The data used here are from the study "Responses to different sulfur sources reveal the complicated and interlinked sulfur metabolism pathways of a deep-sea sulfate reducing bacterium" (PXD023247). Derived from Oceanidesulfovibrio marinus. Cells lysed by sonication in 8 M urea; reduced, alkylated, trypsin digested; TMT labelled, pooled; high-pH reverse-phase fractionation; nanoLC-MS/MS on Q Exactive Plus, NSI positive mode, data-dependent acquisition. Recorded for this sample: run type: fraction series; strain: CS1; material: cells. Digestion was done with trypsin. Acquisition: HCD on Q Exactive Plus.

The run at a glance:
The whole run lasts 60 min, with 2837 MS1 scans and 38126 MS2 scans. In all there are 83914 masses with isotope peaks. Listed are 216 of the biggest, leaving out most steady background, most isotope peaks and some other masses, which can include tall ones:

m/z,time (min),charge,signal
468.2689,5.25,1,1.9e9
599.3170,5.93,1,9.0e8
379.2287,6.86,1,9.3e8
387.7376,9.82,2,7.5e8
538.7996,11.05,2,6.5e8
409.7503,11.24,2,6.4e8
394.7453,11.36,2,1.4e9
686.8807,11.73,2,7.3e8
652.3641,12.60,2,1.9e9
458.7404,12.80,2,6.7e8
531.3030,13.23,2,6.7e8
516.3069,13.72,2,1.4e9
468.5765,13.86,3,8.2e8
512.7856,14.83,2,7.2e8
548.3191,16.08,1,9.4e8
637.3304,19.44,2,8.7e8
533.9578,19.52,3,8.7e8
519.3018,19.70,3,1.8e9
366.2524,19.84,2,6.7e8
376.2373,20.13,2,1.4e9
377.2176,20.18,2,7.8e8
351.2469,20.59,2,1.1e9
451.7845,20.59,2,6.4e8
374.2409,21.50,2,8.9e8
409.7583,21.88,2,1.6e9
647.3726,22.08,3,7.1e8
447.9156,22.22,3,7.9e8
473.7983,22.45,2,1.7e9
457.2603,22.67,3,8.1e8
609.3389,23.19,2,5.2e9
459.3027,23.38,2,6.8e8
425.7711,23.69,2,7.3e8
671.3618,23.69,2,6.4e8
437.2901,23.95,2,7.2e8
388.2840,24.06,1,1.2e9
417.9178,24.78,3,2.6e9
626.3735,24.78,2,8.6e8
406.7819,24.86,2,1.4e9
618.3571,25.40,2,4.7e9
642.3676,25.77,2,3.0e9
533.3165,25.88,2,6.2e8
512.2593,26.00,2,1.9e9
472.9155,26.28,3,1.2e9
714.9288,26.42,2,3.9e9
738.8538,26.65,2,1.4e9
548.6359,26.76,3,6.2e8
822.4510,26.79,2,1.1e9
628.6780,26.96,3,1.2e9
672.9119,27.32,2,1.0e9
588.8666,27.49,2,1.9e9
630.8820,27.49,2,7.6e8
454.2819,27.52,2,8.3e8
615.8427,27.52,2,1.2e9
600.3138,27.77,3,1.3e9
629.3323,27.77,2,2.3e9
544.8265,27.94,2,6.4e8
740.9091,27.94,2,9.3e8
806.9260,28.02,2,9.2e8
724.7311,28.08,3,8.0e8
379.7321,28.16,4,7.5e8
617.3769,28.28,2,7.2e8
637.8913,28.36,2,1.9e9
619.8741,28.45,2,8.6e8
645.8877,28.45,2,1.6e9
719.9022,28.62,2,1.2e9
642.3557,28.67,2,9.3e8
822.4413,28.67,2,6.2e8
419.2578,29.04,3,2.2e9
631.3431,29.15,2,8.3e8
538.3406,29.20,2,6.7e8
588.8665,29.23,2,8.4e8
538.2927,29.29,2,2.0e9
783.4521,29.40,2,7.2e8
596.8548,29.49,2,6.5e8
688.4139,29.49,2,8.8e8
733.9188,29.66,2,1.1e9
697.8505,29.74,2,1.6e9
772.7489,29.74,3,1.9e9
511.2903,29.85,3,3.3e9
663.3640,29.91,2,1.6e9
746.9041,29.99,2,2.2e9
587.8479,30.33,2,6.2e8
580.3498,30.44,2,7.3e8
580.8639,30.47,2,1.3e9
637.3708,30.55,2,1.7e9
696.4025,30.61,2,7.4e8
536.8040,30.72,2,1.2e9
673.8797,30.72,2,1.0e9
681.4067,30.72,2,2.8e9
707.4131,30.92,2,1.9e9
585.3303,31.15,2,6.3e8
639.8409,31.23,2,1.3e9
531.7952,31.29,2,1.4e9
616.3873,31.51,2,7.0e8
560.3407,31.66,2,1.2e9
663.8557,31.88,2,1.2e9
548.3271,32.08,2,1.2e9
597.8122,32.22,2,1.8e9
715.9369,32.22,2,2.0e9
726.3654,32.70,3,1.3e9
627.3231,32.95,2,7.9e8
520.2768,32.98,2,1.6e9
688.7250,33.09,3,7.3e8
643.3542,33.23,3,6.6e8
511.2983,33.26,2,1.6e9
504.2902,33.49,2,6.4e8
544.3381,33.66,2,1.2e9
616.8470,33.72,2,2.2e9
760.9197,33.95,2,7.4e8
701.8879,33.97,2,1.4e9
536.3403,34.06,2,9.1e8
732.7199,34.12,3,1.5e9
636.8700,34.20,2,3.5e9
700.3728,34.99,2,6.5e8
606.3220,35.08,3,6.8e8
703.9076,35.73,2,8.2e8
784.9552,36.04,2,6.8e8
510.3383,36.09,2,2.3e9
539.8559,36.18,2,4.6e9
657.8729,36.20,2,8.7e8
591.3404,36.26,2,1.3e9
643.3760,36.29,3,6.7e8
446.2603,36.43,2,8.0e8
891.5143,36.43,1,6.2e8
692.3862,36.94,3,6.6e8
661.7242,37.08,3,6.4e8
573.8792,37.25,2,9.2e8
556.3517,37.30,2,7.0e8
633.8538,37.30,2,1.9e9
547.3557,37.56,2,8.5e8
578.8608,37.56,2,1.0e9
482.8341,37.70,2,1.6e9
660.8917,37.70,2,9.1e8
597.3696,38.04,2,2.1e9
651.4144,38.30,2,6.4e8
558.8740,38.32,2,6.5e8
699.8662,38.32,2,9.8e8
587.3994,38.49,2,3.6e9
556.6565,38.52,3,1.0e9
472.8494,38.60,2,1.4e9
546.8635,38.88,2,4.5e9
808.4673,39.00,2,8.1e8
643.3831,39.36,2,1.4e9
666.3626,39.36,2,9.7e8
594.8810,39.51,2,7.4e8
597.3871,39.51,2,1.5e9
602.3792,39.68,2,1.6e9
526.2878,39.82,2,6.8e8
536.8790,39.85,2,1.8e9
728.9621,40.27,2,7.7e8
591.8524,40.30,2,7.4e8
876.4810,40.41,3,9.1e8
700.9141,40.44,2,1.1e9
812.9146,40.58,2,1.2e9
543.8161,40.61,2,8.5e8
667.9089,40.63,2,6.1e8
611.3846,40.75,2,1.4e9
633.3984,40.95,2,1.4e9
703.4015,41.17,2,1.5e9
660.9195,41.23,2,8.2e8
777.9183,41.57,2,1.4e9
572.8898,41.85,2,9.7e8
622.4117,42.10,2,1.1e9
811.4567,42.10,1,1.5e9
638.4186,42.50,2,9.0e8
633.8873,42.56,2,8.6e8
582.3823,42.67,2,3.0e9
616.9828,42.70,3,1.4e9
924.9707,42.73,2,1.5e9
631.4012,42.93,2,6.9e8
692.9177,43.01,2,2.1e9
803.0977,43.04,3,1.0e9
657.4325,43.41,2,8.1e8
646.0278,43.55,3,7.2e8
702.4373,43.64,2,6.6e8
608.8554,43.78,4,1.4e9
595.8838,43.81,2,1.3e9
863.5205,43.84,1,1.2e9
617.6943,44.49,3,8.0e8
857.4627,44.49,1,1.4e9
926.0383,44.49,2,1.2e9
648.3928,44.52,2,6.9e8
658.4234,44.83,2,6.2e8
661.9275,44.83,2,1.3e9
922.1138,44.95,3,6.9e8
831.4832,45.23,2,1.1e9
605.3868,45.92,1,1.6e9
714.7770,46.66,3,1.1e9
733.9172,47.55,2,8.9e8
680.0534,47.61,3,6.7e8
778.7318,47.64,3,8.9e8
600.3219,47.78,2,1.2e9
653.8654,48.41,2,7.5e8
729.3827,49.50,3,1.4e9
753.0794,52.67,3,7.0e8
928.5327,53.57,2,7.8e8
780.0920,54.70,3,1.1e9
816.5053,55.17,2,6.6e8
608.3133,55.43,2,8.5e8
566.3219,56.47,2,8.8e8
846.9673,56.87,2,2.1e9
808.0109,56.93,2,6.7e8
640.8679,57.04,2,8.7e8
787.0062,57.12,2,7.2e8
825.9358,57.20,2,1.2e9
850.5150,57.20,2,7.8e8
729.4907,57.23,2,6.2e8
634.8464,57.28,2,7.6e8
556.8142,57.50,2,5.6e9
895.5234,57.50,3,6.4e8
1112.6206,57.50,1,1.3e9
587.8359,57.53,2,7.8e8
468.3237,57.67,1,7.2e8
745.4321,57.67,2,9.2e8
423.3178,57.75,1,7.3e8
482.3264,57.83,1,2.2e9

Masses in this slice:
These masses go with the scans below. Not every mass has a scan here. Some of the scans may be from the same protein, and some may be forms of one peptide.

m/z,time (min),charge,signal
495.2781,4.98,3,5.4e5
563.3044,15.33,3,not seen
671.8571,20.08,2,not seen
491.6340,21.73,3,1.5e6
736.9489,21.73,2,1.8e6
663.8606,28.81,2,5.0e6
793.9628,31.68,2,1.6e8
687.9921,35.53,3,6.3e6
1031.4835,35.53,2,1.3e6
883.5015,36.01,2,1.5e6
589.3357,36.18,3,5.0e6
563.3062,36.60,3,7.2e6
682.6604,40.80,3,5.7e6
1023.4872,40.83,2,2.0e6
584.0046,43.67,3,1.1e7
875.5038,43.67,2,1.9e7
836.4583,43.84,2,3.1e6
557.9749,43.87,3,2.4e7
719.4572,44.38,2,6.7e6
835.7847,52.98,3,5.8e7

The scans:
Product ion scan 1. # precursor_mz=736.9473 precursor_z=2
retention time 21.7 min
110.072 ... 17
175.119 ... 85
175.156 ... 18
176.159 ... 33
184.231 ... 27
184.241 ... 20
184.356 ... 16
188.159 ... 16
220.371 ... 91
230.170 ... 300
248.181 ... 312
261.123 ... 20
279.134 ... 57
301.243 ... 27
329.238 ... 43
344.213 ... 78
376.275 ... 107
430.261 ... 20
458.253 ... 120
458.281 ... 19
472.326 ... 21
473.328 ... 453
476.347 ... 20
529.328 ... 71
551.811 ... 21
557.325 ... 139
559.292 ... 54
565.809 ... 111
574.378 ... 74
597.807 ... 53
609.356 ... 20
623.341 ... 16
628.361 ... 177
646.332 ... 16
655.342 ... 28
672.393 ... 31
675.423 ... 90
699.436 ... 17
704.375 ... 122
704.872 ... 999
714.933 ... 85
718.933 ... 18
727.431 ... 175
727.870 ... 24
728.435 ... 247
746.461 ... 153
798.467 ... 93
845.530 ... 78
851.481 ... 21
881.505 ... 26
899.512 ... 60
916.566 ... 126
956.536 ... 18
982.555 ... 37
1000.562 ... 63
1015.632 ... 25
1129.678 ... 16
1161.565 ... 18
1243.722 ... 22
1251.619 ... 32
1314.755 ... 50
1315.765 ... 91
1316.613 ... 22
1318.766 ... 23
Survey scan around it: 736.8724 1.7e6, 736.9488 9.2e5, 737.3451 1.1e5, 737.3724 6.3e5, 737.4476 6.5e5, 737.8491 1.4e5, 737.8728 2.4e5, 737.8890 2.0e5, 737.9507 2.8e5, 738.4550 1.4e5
Explained peaks: 376.275 y1 +K[+229.1629] | 473.328 y2 +P | 574.378 y3 +T | 675.423 y4 +T | 746.461 y5 +A | 845.530 y6 +V | 916.566 y7 +A | 1015.632 y8 +V | 1129.678 y9 +N | 344.213 b1 +[+229.1629]-N | 458.253 b2 +N | 557.325 b3 +V | 628.361 b4 +A | 727.431 b5 +V | 798.467 b6 +A | 899.512 b7 +T | 1000.562 b8 +T | 881.505 b7-H2O | 982.555 b8-H2O | 430.261 a2 | 529.328 a3 | 699.436 a5 | 728.435 precursor-NH3++ | 230.170 whole tag
Top candidate: [+229.1629]-NNVAVATTPK[+229.1629]
How sure: 99%
From: ATP-dependent zinc metalloprotease FtsH (hflB, A0ABX6NJG0)

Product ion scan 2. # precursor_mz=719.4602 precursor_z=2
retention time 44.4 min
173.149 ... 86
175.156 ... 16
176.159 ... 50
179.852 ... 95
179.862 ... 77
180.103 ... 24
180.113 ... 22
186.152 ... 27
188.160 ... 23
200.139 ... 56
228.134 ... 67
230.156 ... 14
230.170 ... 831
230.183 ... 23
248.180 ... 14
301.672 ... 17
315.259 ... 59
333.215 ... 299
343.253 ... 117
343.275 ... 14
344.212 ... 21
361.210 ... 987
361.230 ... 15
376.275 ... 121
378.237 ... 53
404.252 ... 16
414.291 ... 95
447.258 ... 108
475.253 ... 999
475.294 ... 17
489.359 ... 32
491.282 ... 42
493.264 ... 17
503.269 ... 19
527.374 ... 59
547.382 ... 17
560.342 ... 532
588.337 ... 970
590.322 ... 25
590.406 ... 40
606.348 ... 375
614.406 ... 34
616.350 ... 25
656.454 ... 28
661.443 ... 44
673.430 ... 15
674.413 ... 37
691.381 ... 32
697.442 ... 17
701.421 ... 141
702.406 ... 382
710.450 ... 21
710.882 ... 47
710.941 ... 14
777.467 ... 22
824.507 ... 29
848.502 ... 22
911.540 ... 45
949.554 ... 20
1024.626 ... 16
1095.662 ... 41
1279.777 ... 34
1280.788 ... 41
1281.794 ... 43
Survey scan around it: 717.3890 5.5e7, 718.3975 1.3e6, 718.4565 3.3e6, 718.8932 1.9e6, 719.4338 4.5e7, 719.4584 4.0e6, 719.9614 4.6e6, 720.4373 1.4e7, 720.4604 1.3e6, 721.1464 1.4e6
Explained peaks: 376.275 y1 +K[+229.1629] | 489.359 y2 +I | 590.406 y3 +T | 661.443 y4 +A | 824.507 y5 +Y | 911.540 y6 +S | 1024.626 y7 +L | 1095.662 y8 +A | 343.253 b1 +[+229.1629]-I | 414.291 b2 +A | 527.374 b3 +L | 614.406 b4 +S | 777.467 b5 +Y | 848.502 b6 +A | 949.554 b7 +T | 315.259 a1 | 710.450 precursor-H2O++ | 710.941 precursor-NH3++ | 230.170 whole tag
Top candidate: [+229.1629]-IALSYATIK[+229.1629]
How sure: 90%
From: Efflux RND transporter periplasmic adaptor subunit (E8L03_12230, A0ABX6NJ37)

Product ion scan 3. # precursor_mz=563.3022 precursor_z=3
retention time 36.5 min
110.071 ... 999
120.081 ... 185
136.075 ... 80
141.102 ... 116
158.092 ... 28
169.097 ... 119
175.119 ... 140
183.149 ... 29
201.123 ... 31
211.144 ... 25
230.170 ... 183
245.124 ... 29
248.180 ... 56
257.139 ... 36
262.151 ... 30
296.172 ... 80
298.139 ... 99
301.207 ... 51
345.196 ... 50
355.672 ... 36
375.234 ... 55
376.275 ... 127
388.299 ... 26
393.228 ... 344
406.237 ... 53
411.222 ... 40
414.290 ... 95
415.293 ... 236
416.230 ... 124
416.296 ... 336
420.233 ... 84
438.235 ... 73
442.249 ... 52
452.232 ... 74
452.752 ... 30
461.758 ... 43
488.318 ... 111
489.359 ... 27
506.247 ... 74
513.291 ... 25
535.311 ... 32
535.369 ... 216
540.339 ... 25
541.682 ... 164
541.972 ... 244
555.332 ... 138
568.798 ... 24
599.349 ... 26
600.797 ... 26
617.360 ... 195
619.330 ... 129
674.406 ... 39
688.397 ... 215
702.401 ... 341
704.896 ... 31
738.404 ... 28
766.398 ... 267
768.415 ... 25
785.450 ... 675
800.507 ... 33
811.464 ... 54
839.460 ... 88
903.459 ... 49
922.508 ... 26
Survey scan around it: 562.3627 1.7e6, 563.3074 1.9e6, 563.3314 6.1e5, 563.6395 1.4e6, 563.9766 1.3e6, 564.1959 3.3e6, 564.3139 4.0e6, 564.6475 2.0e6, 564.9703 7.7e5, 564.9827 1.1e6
Explained peaks: 175.119 y1 +R | 262.151 y2 +S | 375.234 y3 +L | 488.318 y4 +I | 617.360 y5 +E | 688.397 y6 +A | 785.450 y7 +P | 393.228 y7++ | 922.508 y8 +H | 461.758 y8++ | 506.247 b2 +[+229.1629]-M[+15.9949]E | 619.330 b3 +I | 766.398 b4 +F | 903.459 b5 +H | 452.232 b5++ | 600.797 b8++ +PAE | 158.092 y1-NH3 | 245.124 y2-NH3 | 599.349 y5-H2O | 452.752 y8-H2O++ | 442.249 b2-CH4SO | 555.332 b3-CH4SO | 702.401 b4-CH4SO | 839.460 b5-CH4SO | 738.404 a4 | 541.972 precursor-CH4SO+++ | 141.102 int PA-CO | 169.097 int PA | 201.123 int LS | 298.139 int PAE | 411.222 int PAEI | 110.071 immonium H | 120.081 immonium F | 230.170 whole tag
Top candidate: [+229.1629]-M[+15.9949]EIFHPAEILSR
How sure: 90%
From: Phenylacetate-coenzyme A ligase (E8L03_17220, A0ABX6NKJ6)

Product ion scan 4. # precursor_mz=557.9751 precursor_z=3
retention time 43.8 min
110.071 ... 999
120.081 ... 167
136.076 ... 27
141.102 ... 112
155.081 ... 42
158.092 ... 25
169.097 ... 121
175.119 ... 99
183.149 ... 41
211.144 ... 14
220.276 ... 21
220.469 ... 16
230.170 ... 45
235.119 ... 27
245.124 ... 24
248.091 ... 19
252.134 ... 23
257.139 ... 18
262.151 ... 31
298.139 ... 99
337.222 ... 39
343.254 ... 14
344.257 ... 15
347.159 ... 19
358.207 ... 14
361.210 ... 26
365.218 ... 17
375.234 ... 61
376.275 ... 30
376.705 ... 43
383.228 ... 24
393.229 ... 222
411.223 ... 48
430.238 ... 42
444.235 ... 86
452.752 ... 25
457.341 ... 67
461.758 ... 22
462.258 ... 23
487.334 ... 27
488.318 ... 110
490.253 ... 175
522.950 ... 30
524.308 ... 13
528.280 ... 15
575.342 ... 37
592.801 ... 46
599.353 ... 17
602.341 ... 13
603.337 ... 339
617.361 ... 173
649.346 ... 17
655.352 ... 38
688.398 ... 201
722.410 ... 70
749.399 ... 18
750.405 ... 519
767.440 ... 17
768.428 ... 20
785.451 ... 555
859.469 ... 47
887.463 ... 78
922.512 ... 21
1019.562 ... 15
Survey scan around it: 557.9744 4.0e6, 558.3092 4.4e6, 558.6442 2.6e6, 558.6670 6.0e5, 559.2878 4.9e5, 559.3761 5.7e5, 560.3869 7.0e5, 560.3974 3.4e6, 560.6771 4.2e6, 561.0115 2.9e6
Relative to scan 3, the neutral mass is about 15.98 Da lighter. Shared peaks include that scan's y3, y4, y5, y6, y7, y7++, y8 and y8++. Moved by the same mass, divided by the ion's charge: scan 3's b3 to 603.337, b4 to 750.405, b5 to 887.463, b5++ to 444.235, b8++ to 592.801.
Explained peaks: 175.119 y1 +R | 262.151 y2 +S | 375.234 y3 +L | 488.318 y4 +I | 617.361 y5 +E | 688.398 y6 +A | 785.451 y7 +P | 393.229 y7++ | 922.512 y8 +H | 461.758 y8++ | 361.210 b1 +[+229.1629]-M | 490.253 b2 +E | 603.337 b3 +I | 750.405 b4 +F | 887.463 b5 +H | 444.235 b5++ | 528.280 b7++ +PA | 592.801 b8++ +E | 649.346 b9++ +I | 749.399 b11++ +LS | 158.092 y1-NH3 | 245.124 y2-NH3 | 358.207 y3-NH3 | 599.353 y5-H2O | 767.440 y7-H2O | 768.428 y7-NH3 | 452.752 y8-H2O++ | 462.258 a2 | 575.342 a3 | 722.410 a4 | 859.469 a5 | 141.102 int PA-CO | 169.097 int PA | 235.119 int HP | 298.139 int PAE | 411.223 int PAEI | 524.308 int PAEIL | 110.071 immonium H | 120.081 immonium F | 230.170 whole tag
Top candidate: [+229.1629]-MEIFHPAEILSR
How sure: 99%
From: Phenylacetate-coenzyme A ligase (E8L03_17220, A0ABX6NKJ6)

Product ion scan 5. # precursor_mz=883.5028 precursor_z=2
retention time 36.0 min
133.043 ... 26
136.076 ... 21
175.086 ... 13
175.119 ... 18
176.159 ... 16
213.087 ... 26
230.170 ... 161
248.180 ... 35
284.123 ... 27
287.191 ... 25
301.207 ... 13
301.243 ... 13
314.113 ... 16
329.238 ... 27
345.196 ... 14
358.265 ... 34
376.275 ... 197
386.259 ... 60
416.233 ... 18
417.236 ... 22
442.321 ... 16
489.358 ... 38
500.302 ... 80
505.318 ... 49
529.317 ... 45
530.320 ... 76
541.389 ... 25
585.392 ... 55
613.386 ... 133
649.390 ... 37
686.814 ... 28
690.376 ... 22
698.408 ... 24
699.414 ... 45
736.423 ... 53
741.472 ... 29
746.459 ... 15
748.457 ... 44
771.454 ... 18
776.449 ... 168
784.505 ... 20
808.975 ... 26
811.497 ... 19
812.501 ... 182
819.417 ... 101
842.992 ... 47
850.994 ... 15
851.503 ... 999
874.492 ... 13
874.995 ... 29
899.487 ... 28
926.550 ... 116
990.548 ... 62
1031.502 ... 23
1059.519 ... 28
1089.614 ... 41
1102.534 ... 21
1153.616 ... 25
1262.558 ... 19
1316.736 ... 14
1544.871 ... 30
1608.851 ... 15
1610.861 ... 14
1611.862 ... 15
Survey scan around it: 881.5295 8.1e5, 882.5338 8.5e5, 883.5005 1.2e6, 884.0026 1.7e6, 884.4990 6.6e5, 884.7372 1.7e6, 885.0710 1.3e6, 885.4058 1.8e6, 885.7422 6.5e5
Explained peaks: 376.275 y1 +K[+229.1629] | 505.318 y2 +E | 746.459 y4 +QI | 990.548 y6 +PM[+15.9949] | 1153.616 y7 +Y | 287.191 b1 +[+229.1629]-G | 386.259 b2 +V | 500.302 b3 +N | 613.386 b4 +I | 776.449 b5 +Y | 926.550 y6-CH4SO | 1089.614 y7-CH4SO | 1316.736 y9-CH4SO | 358.265 a2 | 585.392 a4 | 748.457 a5 | 851.503 precursor-CH4SO++ | 874.492 precursor-H2O++ | 136.076 immonium Y | 230.170 whole tag
Top candidate: [+229.1629]-GVNIYPM[+15.9949]QIEK[+229.1629]
How sure: 99%
From: Phenylacetate-coenzyme A ligase (E8L03_17220, A0ABX6NKJ6)

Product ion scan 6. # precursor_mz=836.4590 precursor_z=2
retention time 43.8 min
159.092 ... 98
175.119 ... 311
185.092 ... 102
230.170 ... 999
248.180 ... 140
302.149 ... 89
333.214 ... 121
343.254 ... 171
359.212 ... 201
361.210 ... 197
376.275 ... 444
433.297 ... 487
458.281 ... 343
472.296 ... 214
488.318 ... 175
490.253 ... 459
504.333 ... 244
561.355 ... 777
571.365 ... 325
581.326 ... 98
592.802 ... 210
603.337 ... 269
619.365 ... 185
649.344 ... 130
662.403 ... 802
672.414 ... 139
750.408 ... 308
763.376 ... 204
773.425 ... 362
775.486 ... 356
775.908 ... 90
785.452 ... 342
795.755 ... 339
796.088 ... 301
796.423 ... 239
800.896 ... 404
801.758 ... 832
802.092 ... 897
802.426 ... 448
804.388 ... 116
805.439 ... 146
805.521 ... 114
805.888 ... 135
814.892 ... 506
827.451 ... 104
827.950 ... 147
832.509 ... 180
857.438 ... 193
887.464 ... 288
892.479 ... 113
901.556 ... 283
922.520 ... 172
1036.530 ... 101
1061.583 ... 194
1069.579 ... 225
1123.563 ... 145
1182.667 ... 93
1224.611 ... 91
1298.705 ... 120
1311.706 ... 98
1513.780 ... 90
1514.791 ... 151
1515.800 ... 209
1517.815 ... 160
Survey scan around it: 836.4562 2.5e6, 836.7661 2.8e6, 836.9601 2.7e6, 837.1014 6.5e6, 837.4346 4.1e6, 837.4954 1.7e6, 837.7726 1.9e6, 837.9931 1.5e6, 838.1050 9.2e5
Same neutral mass as scan 4, in a different charge state and at about the same time. Recurring here: that scan's b3, b4, b5, b8++, b9++, y1, y4 and y7.
Explained peaks: 175.119 y1 +R | 488.318 y4 +ILS | 785.452 y7 +PAE | 1069.579 y9 +FH | 1182.667 y10 +I | 1311.706 y11 +E | 361.210 b1 +[+229.1629]-M | 490.253 b2 +E | 603.337 b3 +I | 750.408 b4 +F | 887.464 b5 +H | 592.802 b8++ +PAE | 649.344 b9++ +I | 333.214 a1 | 827.451 precursor-H2O++ | 827.950 precursor-NH3++ | 230.170 whole tag
Top candidate: [+229.1629]-MEIFHPAEILSR
How sure: 99%
From: Phenylacetate-coenzyme A ligase (E8L03_17220, A0ABX6NKJ6)

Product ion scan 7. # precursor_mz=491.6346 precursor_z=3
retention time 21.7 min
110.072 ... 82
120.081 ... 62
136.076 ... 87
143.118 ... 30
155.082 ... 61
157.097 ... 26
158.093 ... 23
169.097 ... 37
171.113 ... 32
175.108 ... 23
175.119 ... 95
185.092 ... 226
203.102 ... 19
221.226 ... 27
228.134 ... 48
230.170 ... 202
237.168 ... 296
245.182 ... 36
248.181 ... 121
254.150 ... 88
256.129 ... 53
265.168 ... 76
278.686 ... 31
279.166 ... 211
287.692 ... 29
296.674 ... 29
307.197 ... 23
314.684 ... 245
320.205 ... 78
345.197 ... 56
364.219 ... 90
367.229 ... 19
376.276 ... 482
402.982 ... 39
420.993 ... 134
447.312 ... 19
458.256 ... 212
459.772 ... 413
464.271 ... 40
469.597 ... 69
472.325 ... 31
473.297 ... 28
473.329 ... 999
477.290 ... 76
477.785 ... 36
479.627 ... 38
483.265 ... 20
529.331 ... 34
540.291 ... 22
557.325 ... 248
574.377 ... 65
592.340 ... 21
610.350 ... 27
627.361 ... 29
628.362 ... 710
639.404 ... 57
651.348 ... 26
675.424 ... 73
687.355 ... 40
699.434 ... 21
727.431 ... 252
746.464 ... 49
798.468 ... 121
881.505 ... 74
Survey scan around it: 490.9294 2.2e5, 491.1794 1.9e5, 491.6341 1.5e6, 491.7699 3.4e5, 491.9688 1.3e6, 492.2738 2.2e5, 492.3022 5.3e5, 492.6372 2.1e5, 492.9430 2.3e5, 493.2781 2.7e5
Same neutral mass as scan 1, at another charge and at about the same time. The peaks in common include that scan's b4, b5, b6, y1, y2, y3, y4 and y5.
Explained peaks: 376.276 y1 +K[+229.1629] | 473.329 y2 +P | 237.168 y2++ | 574.377 y3 +T | 287.692 y3++ | 675.424 y4 +T | 746.464 y5 +A | 458.256 b2 +[+229.1629]-NN | 557.325 b3 +V | 628.362 b4 +A | 727.431 b5 +V | 798.468 b6 +A | 278.686 y3-H2O++ | 610.350 b4-H2O | 881.505 b7-H2O | 529.331 a3 | 699.434 a5 | 143.118 int VA-CO | 171.113 int VA | 175.108 int TT-CO | 185.092 int TT-H2O | 203.102 int TT | 230.170 whole tag
Top candidate: [+229.1629]-NNVAVATTPK[+229.1629]
How sure: 99%
From: ATP-dependent zinc metalloprotease FtsH (hflB, A0ABX6NJG0)

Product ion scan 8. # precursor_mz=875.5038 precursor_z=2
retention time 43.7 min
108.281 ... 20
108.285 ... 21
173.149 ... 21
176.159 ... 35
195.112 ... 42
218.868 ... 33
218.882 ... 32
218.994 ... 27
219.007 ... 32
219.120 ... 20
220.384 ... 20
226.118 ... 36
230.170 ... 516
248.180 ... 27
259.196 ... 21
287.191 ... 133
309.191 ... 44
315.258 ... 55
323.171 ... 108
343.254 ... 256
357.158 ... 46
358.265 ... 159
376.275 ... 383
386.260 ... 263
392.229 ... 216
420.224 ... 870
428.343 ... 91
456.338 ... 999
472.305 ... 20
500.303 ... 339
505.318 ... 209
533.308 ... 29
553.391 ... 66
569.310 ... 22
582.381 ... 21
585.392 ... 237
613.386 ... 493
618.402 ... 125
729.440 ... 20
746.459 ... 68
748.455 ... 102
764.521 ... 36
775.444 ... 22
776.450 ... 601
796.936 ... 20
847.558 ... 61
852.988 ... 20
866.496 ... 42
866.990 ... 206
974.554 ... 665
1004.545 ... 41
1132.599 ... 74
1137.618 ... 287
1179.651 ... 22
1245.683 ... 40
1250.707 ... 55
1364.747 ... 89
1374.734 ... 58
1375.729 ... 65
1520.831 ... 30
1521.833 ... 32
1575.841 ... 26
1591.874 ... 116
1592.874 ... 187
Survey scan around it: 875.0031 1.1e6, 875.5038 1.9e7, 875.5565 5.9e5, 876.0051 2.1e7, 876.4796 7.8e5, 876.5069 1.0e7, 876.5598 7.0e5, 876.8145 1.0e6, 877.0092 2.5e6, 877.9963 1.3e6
Compared with scan 5, this peptide measures about 16.00 Da lighter. Shared peaks include scan 5's b1, b2, b3, b4, b5, y1, y2 and y4. Shifted by that mass: scan 5's y6 to 974.554, y7 to 1137.618.
Explained peaks: 376.275 y1 +K[+229.1629] | 505.318 y2 +E | 618.402 y3 +I | 746.459 y4 +Q | 974.554 y6 +PM | 1137.618 y7 +Y | 569.310 y7++ | 1250.707 y8 +I | 1364.747 y9 +N | 287.191 b1 +[+229.1629]-G | 386.260 b2 +V | 500.303 b3 +N | 613.386 b4 +I | 776.450 b5 +Y | 1004.545 b7 +PM | 1132.599 b8 +Q | 1245.683 b9 +I | 1374.734 b10 +E | 729.440 y4-NH3 | 259.196 a1 | 358.265 a2 | 472.305 a3 | 585.392 a4 | 748.455 a5 | 866.496 precursor-H2O++ | 866.990 precursor-NH3++ | 357.158 int PMQ | 230.170 whole tag | 1375.729 b10 isotope
Top candidate: [+229.1629]-GVNIYPMQIEK[+229.1629]
How sure: 99%
From: Phenylacetate-coenzyme A ligase (E8L03_17220, A0ABX6NKJ6)

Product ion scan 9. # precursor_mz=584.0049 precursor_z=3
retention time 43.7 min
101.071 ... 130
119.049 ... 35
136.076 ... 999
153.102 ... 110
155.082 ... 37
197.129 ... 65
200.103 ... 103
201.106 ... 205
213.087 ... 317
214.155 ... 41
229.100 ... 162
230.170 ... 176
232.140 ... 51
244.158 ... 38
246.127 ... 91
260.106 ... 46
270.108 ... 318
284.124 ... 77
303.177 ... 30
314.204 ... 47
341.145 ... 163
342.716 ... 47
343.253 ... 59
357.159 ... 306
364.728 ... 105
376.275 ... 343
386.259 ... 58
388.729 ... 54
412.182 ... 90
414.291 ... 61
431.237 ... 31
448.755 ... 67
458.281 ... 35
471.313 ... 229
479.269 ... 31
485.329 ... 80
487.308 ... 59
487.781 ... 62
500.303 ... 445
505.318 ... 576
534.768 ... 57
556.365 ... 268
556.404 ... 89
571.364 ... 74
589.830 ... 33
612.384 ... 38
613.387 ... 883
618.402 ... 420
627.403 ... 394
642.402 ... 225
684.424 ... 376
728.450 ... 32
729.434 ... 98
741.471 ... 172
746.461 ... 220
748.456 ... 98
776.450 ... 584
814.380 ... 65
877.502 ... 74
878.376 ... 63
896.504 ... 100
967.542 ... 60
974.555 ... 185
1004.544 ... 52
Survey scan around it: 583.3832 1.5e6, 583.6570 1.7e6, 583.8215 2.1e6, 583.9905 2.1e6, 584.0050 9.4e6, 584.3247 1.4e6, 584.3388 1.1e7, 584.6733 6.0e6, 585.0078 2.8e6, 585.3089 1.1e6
Same neutral mass as scan 8, at another charge and at about the same time. The peaks in common include that scan's b4, b5, b7, y1, y2, y3, y4 and y6.
Explained peaks: 376.275 y1 +K[+229.1629] | 505.318 y2 +E | 618.402 y3 +I | 746.461 y4 +Q | 877.502 y5 +M | 974.555 y6 +P | 487.781 y6++ | 386.259 b2 +[+229.1629]-GV | 500.303 b3 +N | 613.387 b4 +I | 776.450 b5 +Y | 1004.544 b7 +PM | 487.308 y2-H2O | 244.158 y2-H2O++ | 728.450 y4-H2O | 729.434 y4-NH3 | 364.728 y4-H2O++ | 479.269 y6-NH3++ | 748.456 a5 | 201.106 int PM-CO | 229.100 int PM | 260.106 int MQ | 357.159 int PMQ | 101.071 immonium Q | 136.076 immonium Y | 230.170 whole tag
Top candidate: [+229.1629]-GVNIYPMQIEK[+229.1629]
How sure: 99%
From: Phenylacetate-coenzyme A ligase (E8L03_17220, A0ABX6NKJ6)

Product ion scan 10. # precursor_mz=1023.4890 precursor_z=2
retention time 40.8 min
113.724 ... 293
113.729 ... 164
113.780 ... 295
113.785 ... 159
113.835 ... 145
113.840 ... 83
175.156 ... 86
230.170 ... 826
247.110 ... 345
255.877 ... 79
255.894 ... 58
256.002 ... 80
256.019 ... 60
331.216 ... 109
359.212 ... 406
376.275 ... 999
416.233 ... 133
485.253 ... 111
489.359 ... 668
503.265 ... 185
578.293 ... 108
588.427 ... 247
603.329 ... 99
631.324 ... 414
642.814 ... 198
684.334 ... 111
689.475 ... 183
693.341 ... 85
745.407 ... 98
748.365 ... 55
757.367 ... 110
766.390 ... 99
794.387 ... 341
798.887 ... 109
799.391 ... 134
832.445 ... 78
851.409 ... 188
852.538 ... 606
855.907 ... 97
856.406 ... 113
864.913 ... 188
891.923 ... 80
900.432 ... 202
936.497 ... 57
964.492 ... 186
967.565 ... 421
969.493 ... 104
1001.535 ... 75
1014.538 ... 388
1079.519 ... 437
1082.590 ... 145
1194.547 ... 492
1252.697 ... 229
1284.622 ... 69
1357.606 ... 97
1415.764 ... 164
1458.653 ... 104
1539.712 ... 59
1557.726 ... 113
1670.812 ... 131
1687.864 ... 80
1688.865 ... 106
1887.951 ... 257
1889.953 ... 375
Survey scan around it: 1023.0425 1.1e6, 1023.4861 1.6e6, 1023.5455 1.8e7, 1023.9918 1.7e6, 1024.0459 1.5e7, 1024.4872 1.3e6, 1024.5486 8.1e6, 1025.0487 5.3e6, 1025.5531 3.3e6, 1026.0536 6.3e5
Explained peaks: 247.110 y2 +PM | 745.407 b5 | 832.445 b6 +S | 969.493 b7 +H | 578.293 b8++ +W | 1284.622 b9 +E | 642.814 b9++ | 693.341 b10++ +T | 757.367 b11++ +Q | 864.913 b13++ +TN | 900.432 b14++ +A | 684.334 b10-H2O++ | 748.365 b11-H2O++ | 798.887 b12-H2O++ | 855.907 b13-H2O++ | 856.406 b13-NH3++ | 891.923 b14-NH3++ | 230.170 whole tag | 799.391 b12-H2O++ isotope
Top candidate: [+229.1629]-LAAMESHWETQTNAPM
How sure: 99%
From: Cytochrome ubiquinol oxidase subunit I (E8L03_10240, A0ABX6NGE3)

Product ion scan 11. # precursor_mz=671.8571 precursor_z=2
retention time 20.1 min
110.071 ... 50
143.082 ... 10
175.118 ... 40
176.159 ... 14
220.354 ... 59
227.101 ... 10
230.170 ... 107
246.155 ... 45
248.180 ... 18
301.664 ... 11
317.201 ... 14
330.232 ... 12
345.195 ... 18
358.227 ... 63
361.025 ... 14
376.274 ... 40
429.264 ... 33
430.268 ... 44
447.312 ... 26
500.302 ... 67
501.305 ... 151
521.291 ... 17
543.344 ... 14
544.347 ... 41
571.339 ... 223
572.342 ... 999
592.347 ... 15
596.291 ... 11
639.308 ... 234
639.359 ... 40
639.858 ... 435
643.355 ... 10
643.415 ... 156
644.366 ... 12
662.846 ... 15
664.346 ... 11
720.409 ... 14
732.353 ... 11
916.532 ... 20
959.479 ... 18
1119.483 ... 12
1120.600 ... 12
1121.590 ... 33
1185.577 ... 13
Explained peaks: 376.274 y1 +K[+229.1629] | 447.312 y2 +A | 345.195 b1 +[+229.1629]-D | 639.308 b3 +M[+15.9949]F | 317.201 a1 | 639.858 precursor-CH4SO++ | 662.846 precursor-H2O++ | 230.170 whole tag
Top candidate: [+229.1629]-DM[+15.9949]FQEAK[+229.1629]
How sure: 90%
From: ATP-dependent zinc metalloprotease FtsH (hflB, A0ABX6NJG0)

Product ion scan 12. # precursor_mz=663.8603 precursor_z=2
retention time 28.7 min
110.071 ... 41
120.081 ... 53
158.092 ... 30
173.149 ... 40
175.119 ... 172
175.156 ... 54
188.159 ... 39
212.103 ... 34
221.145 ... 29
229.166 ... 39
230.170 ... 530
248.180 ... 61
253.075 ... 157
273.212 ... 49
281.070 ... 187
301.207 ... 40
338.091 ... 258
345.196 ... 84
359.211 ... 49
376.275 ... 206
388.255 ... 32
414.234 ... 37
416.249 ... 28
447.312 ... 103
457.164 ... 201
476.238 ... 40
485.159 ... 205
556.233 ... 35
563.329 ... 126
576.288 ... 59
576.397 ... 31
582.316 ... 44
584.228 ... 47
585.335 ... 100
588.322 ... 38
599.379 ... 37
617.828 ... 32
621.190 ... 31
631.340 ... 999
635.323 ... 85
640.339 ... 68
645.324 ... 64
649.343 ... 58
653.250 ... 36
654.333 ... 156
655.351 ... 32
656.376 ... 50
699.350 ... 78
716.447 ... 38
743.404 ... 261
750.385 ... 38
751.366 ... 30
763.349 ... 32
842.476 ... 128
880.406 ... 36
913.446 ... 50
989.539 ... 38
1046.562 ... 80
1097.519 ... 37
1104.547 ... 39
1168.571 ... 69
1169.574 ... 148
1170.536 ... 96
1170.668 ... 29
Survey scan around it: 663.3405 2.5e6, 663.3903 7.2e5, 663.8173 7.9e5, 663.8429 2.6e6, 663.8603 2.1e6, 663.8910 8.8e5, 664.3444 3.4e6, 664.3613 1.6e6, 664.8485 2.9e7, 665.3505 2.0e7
Compared with scan 11, the neutral mass is about 15.99 Da lighter. Recurring here: that scan's b1, y1 and y2.
Explained peaks: 376.275 y1 +K[+229.1629] | 447.312 y2 +A | 345.196 b1 +[+229.1629]-D | 476.238 b2 +M | 751.366 b4 +FQ | 880.406 b5 +E | 655.351 precursor-NH3++ | 120.081 immonium F | 230.170 whole tag
Top candidate: [+229.1629]-DMFQEAK[+229.1629]
How sure: 90%
From: ATP-dependent zinc metalloprotease FtsH (hflB, A0ABX6NJG0)

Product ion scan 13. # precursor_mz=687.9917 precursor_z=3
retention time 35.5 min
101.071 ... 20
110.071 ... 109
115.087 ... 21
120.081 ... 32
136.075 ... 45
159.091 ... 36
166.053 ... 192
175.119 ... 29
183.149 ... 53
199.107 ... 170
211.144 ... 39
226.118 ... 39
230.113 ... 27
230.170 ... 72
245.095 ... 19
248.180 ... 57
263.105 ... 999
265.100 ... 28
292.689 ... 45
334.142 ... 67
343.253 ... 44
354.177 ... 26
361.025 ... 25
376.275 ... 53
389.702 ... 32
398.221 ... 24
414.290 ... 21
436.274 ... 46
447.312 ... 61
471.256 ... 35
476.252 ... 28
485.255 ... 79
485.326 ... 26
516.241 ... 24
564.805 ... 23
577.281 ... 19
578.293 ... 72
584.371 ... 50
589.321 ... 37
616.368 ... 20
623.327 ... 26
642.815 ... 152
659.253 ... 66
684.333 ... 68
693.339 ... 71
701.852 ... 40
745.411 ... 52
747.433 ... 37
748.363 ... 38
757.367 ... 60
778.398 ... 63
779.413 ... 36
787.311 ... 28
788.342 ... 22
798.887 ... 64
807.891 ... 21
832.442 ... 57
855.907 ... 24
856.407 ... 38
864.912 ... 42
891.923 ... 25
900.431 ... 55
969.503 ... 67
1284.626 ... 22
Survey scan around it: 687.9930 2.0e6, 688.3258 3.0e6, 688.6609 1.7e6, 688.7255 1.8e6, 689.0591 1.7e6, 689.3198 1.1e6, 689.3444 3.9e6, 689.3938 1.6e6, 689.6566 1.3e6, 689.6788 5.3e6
Against scan 10, the neutral mass is about 15.99 Da heavier. The peaks in common include that scan's b7, b8++, b9, b9++, b10++, b11++, b13++ and b14++. Shifted by that mass: that scan's y2 to 263.105.
Explained peaks: 166.053 y1 +M[+15.9949] | 263.105 y2 +P | 334.142 y3 +A | 343.253 b1 +[+229.1629]-L | 414.290 b2 +A | 485.326 b3 +A | 616.368 b4 +M | 745.411 b5 +E | 832.442 b6 +S | 969.503 b7 +H | 485.255 b7++ | 578.293 b8++ +W | 1284.626 b9 +E | 642.815 b9++ | 693.339 b10++ +T | 757.367 b11++ +Q | 807.891 b12++ +T | 864.912 b13++ +N | 900.431 b14++ +A | 199.107 y2-CH4SO | 245.095 y2-H2O | 476.252 b7-H2O++ | 684.333 b10-H2O++ | 748.363 b11-H2O++ | 798.887 b12-H2O++ | 855.907 b13-H2O++ | 856.407 b13-NH3++ | 891.923 b14-NH3++ | 230.113 int TQ | 101.071 immonium Q | 110.071 immonium H | 159.091 immonium W | 230.170 whole tag
Top candidate: [+229.1629]-LAAMESHWETQTNAPM[+15.9949]
How sure: 99%
From: Cytochrome ubiquinol oxidase subunit I (E8L03_10240, A0ABX6NGE3)

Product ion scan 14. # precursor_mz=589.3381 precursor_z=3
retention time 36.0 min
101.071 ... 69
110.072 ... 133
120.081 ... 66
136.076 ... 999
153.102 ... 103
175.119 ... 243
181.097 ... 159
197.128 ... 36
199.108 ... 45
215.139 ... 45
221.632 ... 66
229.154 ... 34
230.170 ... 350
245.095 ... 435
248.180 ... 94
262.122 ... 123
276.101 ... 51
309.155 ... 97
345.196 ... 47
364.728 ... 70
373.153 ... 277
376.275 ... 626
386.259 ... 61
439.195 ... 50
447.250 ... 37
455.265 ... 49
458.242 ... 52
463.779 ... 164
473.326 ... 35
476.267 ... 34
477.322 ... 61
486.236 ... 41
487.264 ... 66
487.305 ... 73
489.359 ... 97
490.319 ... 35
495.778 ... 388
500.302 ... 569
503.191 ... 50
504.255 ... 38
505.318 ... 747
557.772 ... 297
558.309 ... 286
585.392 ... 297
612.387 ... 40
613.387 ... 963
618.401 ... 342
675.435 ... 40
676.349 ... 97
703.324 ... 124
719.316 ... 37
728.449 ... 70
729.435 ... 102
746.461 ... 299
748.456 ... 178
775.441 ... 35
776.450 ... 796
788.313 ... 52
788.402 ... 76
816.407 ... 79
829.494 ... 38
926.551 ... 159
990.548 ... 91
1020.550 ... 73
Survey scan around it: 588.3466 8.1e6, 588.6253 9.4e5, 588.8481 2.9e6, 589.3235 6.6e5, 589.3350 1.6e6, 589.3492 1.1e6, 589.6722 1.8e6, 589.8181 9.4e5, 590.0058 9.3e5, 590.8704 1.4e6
Same neutral mass as scan 5, at another charge and at about the same time. The peaks in common include scan 5's b2, b3, b4, b5, y1, y2, y4 and y6.
Explained peaks: 376.275 y1 +K[+229.1629] | 505.318 y2 +E | 618.401 y3 +I | 746.461 y4 +Q | 447.250 y5++ +M[+15.9949] | 990.548 y6 +P | 495.778 y6++ | 386.259 b2 +[+229.1629]-GV | 500.302 b3 +N | 613.387 b4 +I | 776.450 b5 +Y | 487.305 y2-H2O | 728.449 y4-H2O | 729.435 y4-NH3 | 364.728 y4-H2O++ | 829.494 y5-CH4SO | 926.551 y6-CH4SO | 463.779 y6-CH4SO++ | 487.264 y6-NH3++ | 585.392 a4 | 748.456 a5 | 245.095 int PM[+15.9949] | 276.101 int M[+15.9949]Q | 373.153 int PM[+15.9949]Q | 486.236 int PM[+15.9949]QI | 101.071 immonium Q | 136.076 immonium Y | 230.170 whole tag
Top candidate: [+229.1629]-GVNIYPM[+15.9949]QIEK[+229.1629]
How sure: 99%
From: Phenylacetate-coenzyme A ligase (E8L03_17220, A0ABX6NKJ6)

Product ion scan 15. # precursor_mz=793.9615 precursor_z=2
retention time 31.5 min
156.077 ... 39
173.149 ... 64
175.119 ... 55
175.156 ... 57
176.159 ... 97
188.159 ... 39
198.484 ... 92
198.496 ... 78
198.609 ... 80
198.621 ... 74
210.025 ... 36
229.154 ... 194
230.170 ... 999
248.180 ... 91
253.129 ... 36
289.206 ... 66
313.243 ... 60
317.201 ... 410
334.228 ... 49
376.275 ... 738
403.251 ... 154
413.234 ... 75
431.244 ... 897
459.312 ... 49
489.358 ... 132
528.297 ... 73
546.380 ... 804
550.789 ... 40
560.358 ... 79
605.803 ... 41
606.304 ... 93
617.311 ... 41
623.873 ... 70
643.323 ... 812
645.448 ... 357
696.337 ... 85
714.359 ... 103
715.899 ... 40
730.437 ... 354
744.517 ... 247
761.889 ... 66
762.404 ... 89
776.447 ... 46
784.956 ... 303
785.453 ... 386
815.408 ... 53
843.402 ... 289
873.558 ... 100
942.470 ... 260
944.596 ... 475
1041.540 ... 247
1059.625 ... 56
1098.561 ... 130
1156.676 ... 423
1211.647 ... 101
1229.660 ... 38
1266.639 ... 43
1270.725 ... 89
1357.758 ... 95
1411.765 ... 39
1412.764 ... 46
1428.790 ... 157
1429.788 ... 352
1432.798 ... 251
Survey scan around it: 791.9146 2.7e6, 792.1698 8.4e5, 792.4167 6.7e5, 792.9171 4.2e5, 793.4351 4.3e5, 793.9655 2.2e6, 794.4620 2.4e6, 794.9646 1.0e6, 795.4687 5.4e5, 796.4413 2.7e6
Explained peaks: 376.275 y1 +K[+229.1629] | 489.358 y2 +L | 546.380 y3 +G | 645.448 y4 +V | 744.517 y5 +V | 873.558 y6 +E | 944.596 y7 +A | 1059.625 y8 +D | 1156.676 y9 +P | 1270.725 y10 +N | 317.201 b1 +[+229.1629]-S | 431.244 b2 +N | 528.297 b3 +P | 643.323 b4 +D | 714.359 b5 +A | 843.402 b6 +E | 942.470 b7 +V | 1041.540 b8 +V | 1098.561 b9 +G | 1211.647 b10 +L | 413.234 b2-H2O | 289.206 a1 | 403.251 a2 | 815.408 a6 | 784.956 precursor-H2O++ | 785.453 precursor-NH3++ | 230.170 whole tag
Top candidate: [+229.1629]-SNPDAEVVGLK[+229.1629]
How sure: 99%
From: Cytochrome ubiquinol oxidase subunit I (E8L03_10240, A0ABX6NGE3)

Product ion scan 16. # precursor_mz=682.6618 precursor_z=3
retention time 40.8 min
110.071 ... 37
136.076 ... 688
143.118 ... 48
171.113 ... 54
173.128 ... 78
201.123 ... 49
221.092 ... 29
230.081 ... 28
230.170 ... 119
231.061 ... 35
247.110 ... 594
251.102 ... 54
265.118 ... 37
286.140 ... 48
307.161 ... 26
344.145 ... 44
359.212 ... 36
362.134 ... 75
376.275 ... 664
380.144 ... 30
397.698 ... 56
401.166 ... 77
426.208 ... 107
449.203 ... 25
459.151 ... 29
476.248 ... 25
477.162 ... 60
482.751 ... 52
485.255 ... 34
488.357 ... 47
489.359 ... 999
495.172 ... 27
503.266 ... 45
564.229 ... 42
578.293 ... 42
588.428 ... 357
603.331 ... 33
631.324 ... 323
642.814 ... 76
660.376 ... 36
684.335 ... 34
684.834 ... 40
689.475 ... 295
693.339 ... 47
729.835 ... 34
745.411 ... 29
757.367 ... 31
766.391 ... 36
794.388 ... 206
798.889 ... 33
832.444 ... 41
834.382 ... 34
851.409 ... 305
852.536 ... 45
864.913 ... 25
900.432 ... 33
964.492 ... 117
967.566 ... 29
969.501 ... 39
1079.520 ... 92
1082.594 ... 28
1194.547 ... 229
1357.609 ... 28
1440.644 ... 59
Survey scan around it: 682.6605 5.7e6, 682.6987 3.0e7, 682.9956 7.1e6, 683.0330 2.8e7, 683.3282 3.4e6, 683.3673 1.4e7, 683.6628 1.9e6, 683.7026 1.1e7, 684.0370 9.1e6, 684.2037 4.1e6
Same neutral mass as scan 10, in a different charge state and at about the same time. The peaks in common include that scan's b7, b8++, b9++, b10++, b11++, b13++, b14++ and y2.
Explained peaks: 247.110 y2 +PM | 745.411 b5 | 832.444 b6 +S | 969.501 b7 +H | 485.255 b7++ | 578.293 b8++ +W | 642.814 b9++ +E | 693.339 b10++ +T | 757.367 b11++ +Q | 864.913 b13++ +TN | 900.432 b14++ +A | 476.248 b7-H2O++ | 684.335 b10-H2O++ | 798.889 b12-H2O++ | 110.071 immonium H | 230.170 whole tag | 684.834 b10-H2O++ isotope
Top candidate: [+229.1629]-LAAMESHWETQTNAPM
How sure: 99%
From: Cytochrome ubiquinol oxidase subunit I (E8L03_10240, A0ABX6NGE3)

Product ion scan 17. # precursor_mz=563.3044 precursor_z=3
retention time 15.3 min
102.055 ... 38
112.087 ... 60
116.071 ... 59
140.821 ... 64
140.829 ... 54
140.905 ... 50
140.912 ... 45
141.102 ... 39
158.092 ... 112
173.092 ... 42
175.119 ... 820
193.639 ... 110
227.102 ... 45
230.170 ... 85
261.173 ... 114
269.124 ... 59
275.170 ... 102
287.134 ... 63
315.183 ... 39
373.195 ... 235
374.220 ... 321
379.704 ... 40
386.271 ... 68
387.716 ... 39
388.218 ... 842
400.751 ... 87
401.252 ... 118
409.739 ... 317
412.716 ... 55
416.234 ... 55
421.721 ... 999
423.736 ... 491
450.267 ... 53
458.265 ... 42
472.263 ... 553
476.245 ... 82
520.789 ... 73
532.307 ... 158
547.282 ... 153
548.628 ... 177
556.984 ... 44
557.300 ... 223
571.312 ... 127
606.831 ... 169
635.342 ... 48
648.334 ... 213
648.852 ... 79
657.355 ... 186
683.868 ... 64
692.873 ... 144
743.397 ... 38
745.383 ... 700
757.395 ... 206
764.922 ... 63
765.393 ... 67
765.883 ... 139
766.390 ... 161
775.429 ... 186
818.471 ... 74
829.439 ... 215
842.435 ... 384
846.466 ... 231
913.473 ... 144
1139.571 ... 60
Explained peaks: 175.119 y1 +R | 476.245 y4 +TAE | 547.282 y5 +A | 648.334 y6 +T | 745.383 y7 +P | 373.195 y7++ | 842.435 y8 +P | 421.721 y8++ | 913.473 y9 +A | 1139.571 y11 +PE | 386.271 b1 +[+229.1629]-R | 193.639 b1++ | 275.170 b2++ +Y | 775.429 b4 +PE | 388.218 b4++ | 846.466 b5 +A | 423.736 b5++ | 472.263 b6++ +P | 520.789 b7++ +P | 571.312 b8++ +T | 606.831 b9++ +A | 657.355 b10++ +T | 692.873 b11++ +A | 757.395 b12++ +E | 158.092 y1-NH3 | 287.134 y2-NH3 | 412.716 y8-H2O++ | 532.307 b2-NH3 | 315.183 b3-NH3++ | 379.704 b4-NH3++ | 829.439 b5-NH3 | 683.868 b11-H2O++ | 818.471 a5 | 557.300 precursor-H2O+++ | 173.092 int TA | 227.102 int PE | 102.055 immonium E | 112.087 immonium R-NH3 | 230.170 whole tag
Top candidate: [+229.1629]-RYPEAPPTATAER
How sure: 99%
From: Efflux RND transporter periplasmic adaptor subunit (E8L03_12230, A0ABX6NJ37)

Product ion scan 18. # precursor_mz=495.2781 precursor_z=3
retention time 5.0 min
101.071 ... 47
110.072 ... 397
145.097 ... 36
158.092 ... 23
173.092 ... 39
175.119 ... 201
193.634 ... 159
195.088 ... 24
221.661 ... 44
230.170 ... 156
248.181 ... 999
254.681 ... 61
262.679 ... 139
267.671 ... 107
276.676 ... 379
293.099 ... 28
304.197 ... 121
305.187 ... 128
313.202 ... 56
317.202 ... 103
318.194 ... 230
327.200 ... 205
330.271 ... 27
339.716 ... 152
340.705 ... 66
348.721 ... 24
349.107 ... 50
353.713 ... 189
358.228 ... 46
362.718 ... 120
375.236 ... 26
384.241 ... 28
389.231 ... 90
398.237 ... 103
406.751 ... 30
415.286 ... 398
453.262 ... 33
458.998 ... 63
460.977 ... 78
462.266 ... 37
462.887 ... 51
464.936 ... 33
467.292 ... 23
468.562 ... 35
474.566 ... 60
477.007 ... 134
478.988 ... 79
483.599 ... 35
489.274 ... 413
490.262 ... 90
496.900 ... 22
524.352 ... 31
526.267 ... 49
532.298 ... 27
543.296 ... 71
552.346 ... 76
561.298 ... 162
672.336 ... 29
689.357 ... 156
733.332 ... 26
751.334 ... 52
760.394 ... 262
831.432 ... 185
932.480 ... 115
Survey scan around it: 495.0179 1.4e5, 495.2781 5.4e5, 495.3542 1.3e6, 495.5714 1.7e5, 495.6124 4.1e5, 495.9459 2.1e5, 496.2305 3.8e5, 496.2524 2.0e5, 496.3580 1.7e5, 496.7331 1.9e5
Explained peaks: 175.119 y1 +R | 490.262 y4 +SVE | 561.298 y5 +A | 689.357 y6 +Q | 760.394 y7 +A | 831.432 y8 +A | 932.480 y9 +T | 415.286 b2 +K[+229.1629]G | 552.346 b3 +H | 276.676 b3++ | 327.200 b4++ +T | 362.718 b5++ +A | 398.237 b6++ +A | 462.266 b7++ +Q | 158.092 y1-NH3 | 672.336 y6-NH3 | 526.267 y10-H2O++ | 267.671 b3-H2O++ | 318.194 b4-H2O++ | 353.713 b5-H2O++ | 389.231 b6-H2O++ | 453.262 b7-H2O++ | 532.298 b9-H2O++ | 330.271 a1 | 524.352 a3 | 489.274 precursor-H2O+++ | 145.097 int TA-CO | 173.092 int TA | 195.088 int GH | 101.071 immonium Q | 110.072 immonium H | 230.170 whole tag
Top candidate: K[+229.1629]GHTAAQASVER
How sure: 85%
Alternative assignments: [+229.1629]-KGHTAAQASVER (15%)
The site of the modification is ambiguous.
From: Efflux RND transporter periplasmic adaptor subunit (E8L03_12230, A0ABX6NJ37)

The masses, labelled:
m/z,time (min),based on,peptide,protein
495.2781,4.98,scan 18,K[+229.1629]GHTAAQASVER (site uncertain),Efflux RND transporter periplasmic adaptor subunit (A0ABX6NJ37)
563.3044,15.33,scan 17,[+229.1629]-RYPEAPPTATAER,Efflux RND transporter periplasmic adaptor subunit (A0ABX6NJ37)
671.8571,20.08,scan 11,[+229.1629]-DM[+15.9949]FQEAK[+229.1629],hflB
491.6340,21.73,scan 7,[+229.1629]-NNVAVATTPK[+229.1629],hflB
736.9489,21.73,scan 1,[+229.1629]-NNVAVATTPK[+229.1629],hflB
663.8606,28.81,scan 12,[+229.1629]-DMFQEAK[+229.1629],hflB
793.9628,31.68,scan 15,[+229.1629]-SNPDAEVVGLK[+229.1629],Cytochrome ubiquinol oxidase subunit I (A0ABX6NGE3)
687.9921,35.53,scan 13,[+229.1629]-LAAMESHWETQTNAPM[+15.9949],Cytochrome ubiquinol oxidase subunit I (A0ABX6NGE3)
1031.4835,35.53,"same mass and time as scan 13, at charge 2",[+229.1629]-LAAMESHWETQTNAPM[+15.9949],Cytochrome ubiquinol oxidase subunit I (A0ABX6NGE3)
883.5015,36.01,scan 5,[+229.1629]-GVNIYPM[+15.9949]QIEK[+229.1629],Phenylacetate-coenzyme A ligase (A0ABX6NKJ6)
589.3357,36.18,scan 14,[+229.1629]-GVNIYPM[+15.9949]QIEK[+229.1629],Phenylacetate-coenzyme A ligase (A0ABX6NKJ6)
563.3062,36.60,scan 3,[+229.1629]-M[+15.9949]EIFHPAEILSR,Phenylacetate-coenzyme A ligase (A0ABX6NKJ6)
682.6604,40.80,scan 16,[+229.1629]-LAAMESHWETQTNAPM,Cytochrome ubiquinol oxidase subunit I (A0ABX6NGE3)
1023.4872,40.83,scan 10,[+229.1629]-LAAMESHWETQTNAPM,Cytochrome ubiquinol oxidase subunit I (A0ABX6NGE3)
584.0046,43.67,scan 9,[+229.1629]-GVNIYPMQIEK[+229.1629],Phenylacetate-coenzyme A ligase (A0ABX6NKJ6)
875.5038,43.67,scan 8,[+229.1629]-GVNIYPMQIEK[+229.1629],Phenylacetate-coenzyme A ligase (A0ABX6NKJ6)
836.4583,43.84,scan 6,[+229.1629]-MEIFHPAEILSR,Phenylacetate-coenzyme A ligase (A0ABX6NKJ6)
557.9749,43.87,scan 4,[+229.1629]-MEIFHPAEILSR,Phenylacetate-coenzyme A ligase (A0ABX6NKJ6)
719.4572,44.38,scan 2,[+229.1629]-IALSYATIK[+229.1629],Efflux RND transporter periplasmic adaptor subunit (A0ABX6NJ37)
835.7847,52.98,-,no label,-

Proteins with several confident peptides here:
- Scans 1, 7, 11 and 12: 2 peptides of ATP-dependent zinc metalloprotease FtsH (hflB, A0ABX6NJG0). These scans cover residues 116-125 and 270-276 of its 644 residues.
- Scans 2, 17 and 18: 3 peptides of Efflux RND transporter periplasmic adaptor subunit (E8L03_12230, A0ABX6NJ37). These scans cover residues 45-57, 186-197 and 207-215 of its 401 residues.
- Scans 3, 4, 5, 6, 8, 9 and 14: 2 peptides of Phenylacetate-coenzyme A ligase (E8L03_17220, A0ABX6NKJ6). These scans cover residues 1-12 and 333-343 of its 433 residues.
- Scans 10, 13, 15 and 16: 2 peptides of Cytochrome ubiquinol oxidase subunit I (E8L03_10240, A0ABX6NGE3). These scans cover residues 250-265 and 295-305 of its 434 residues.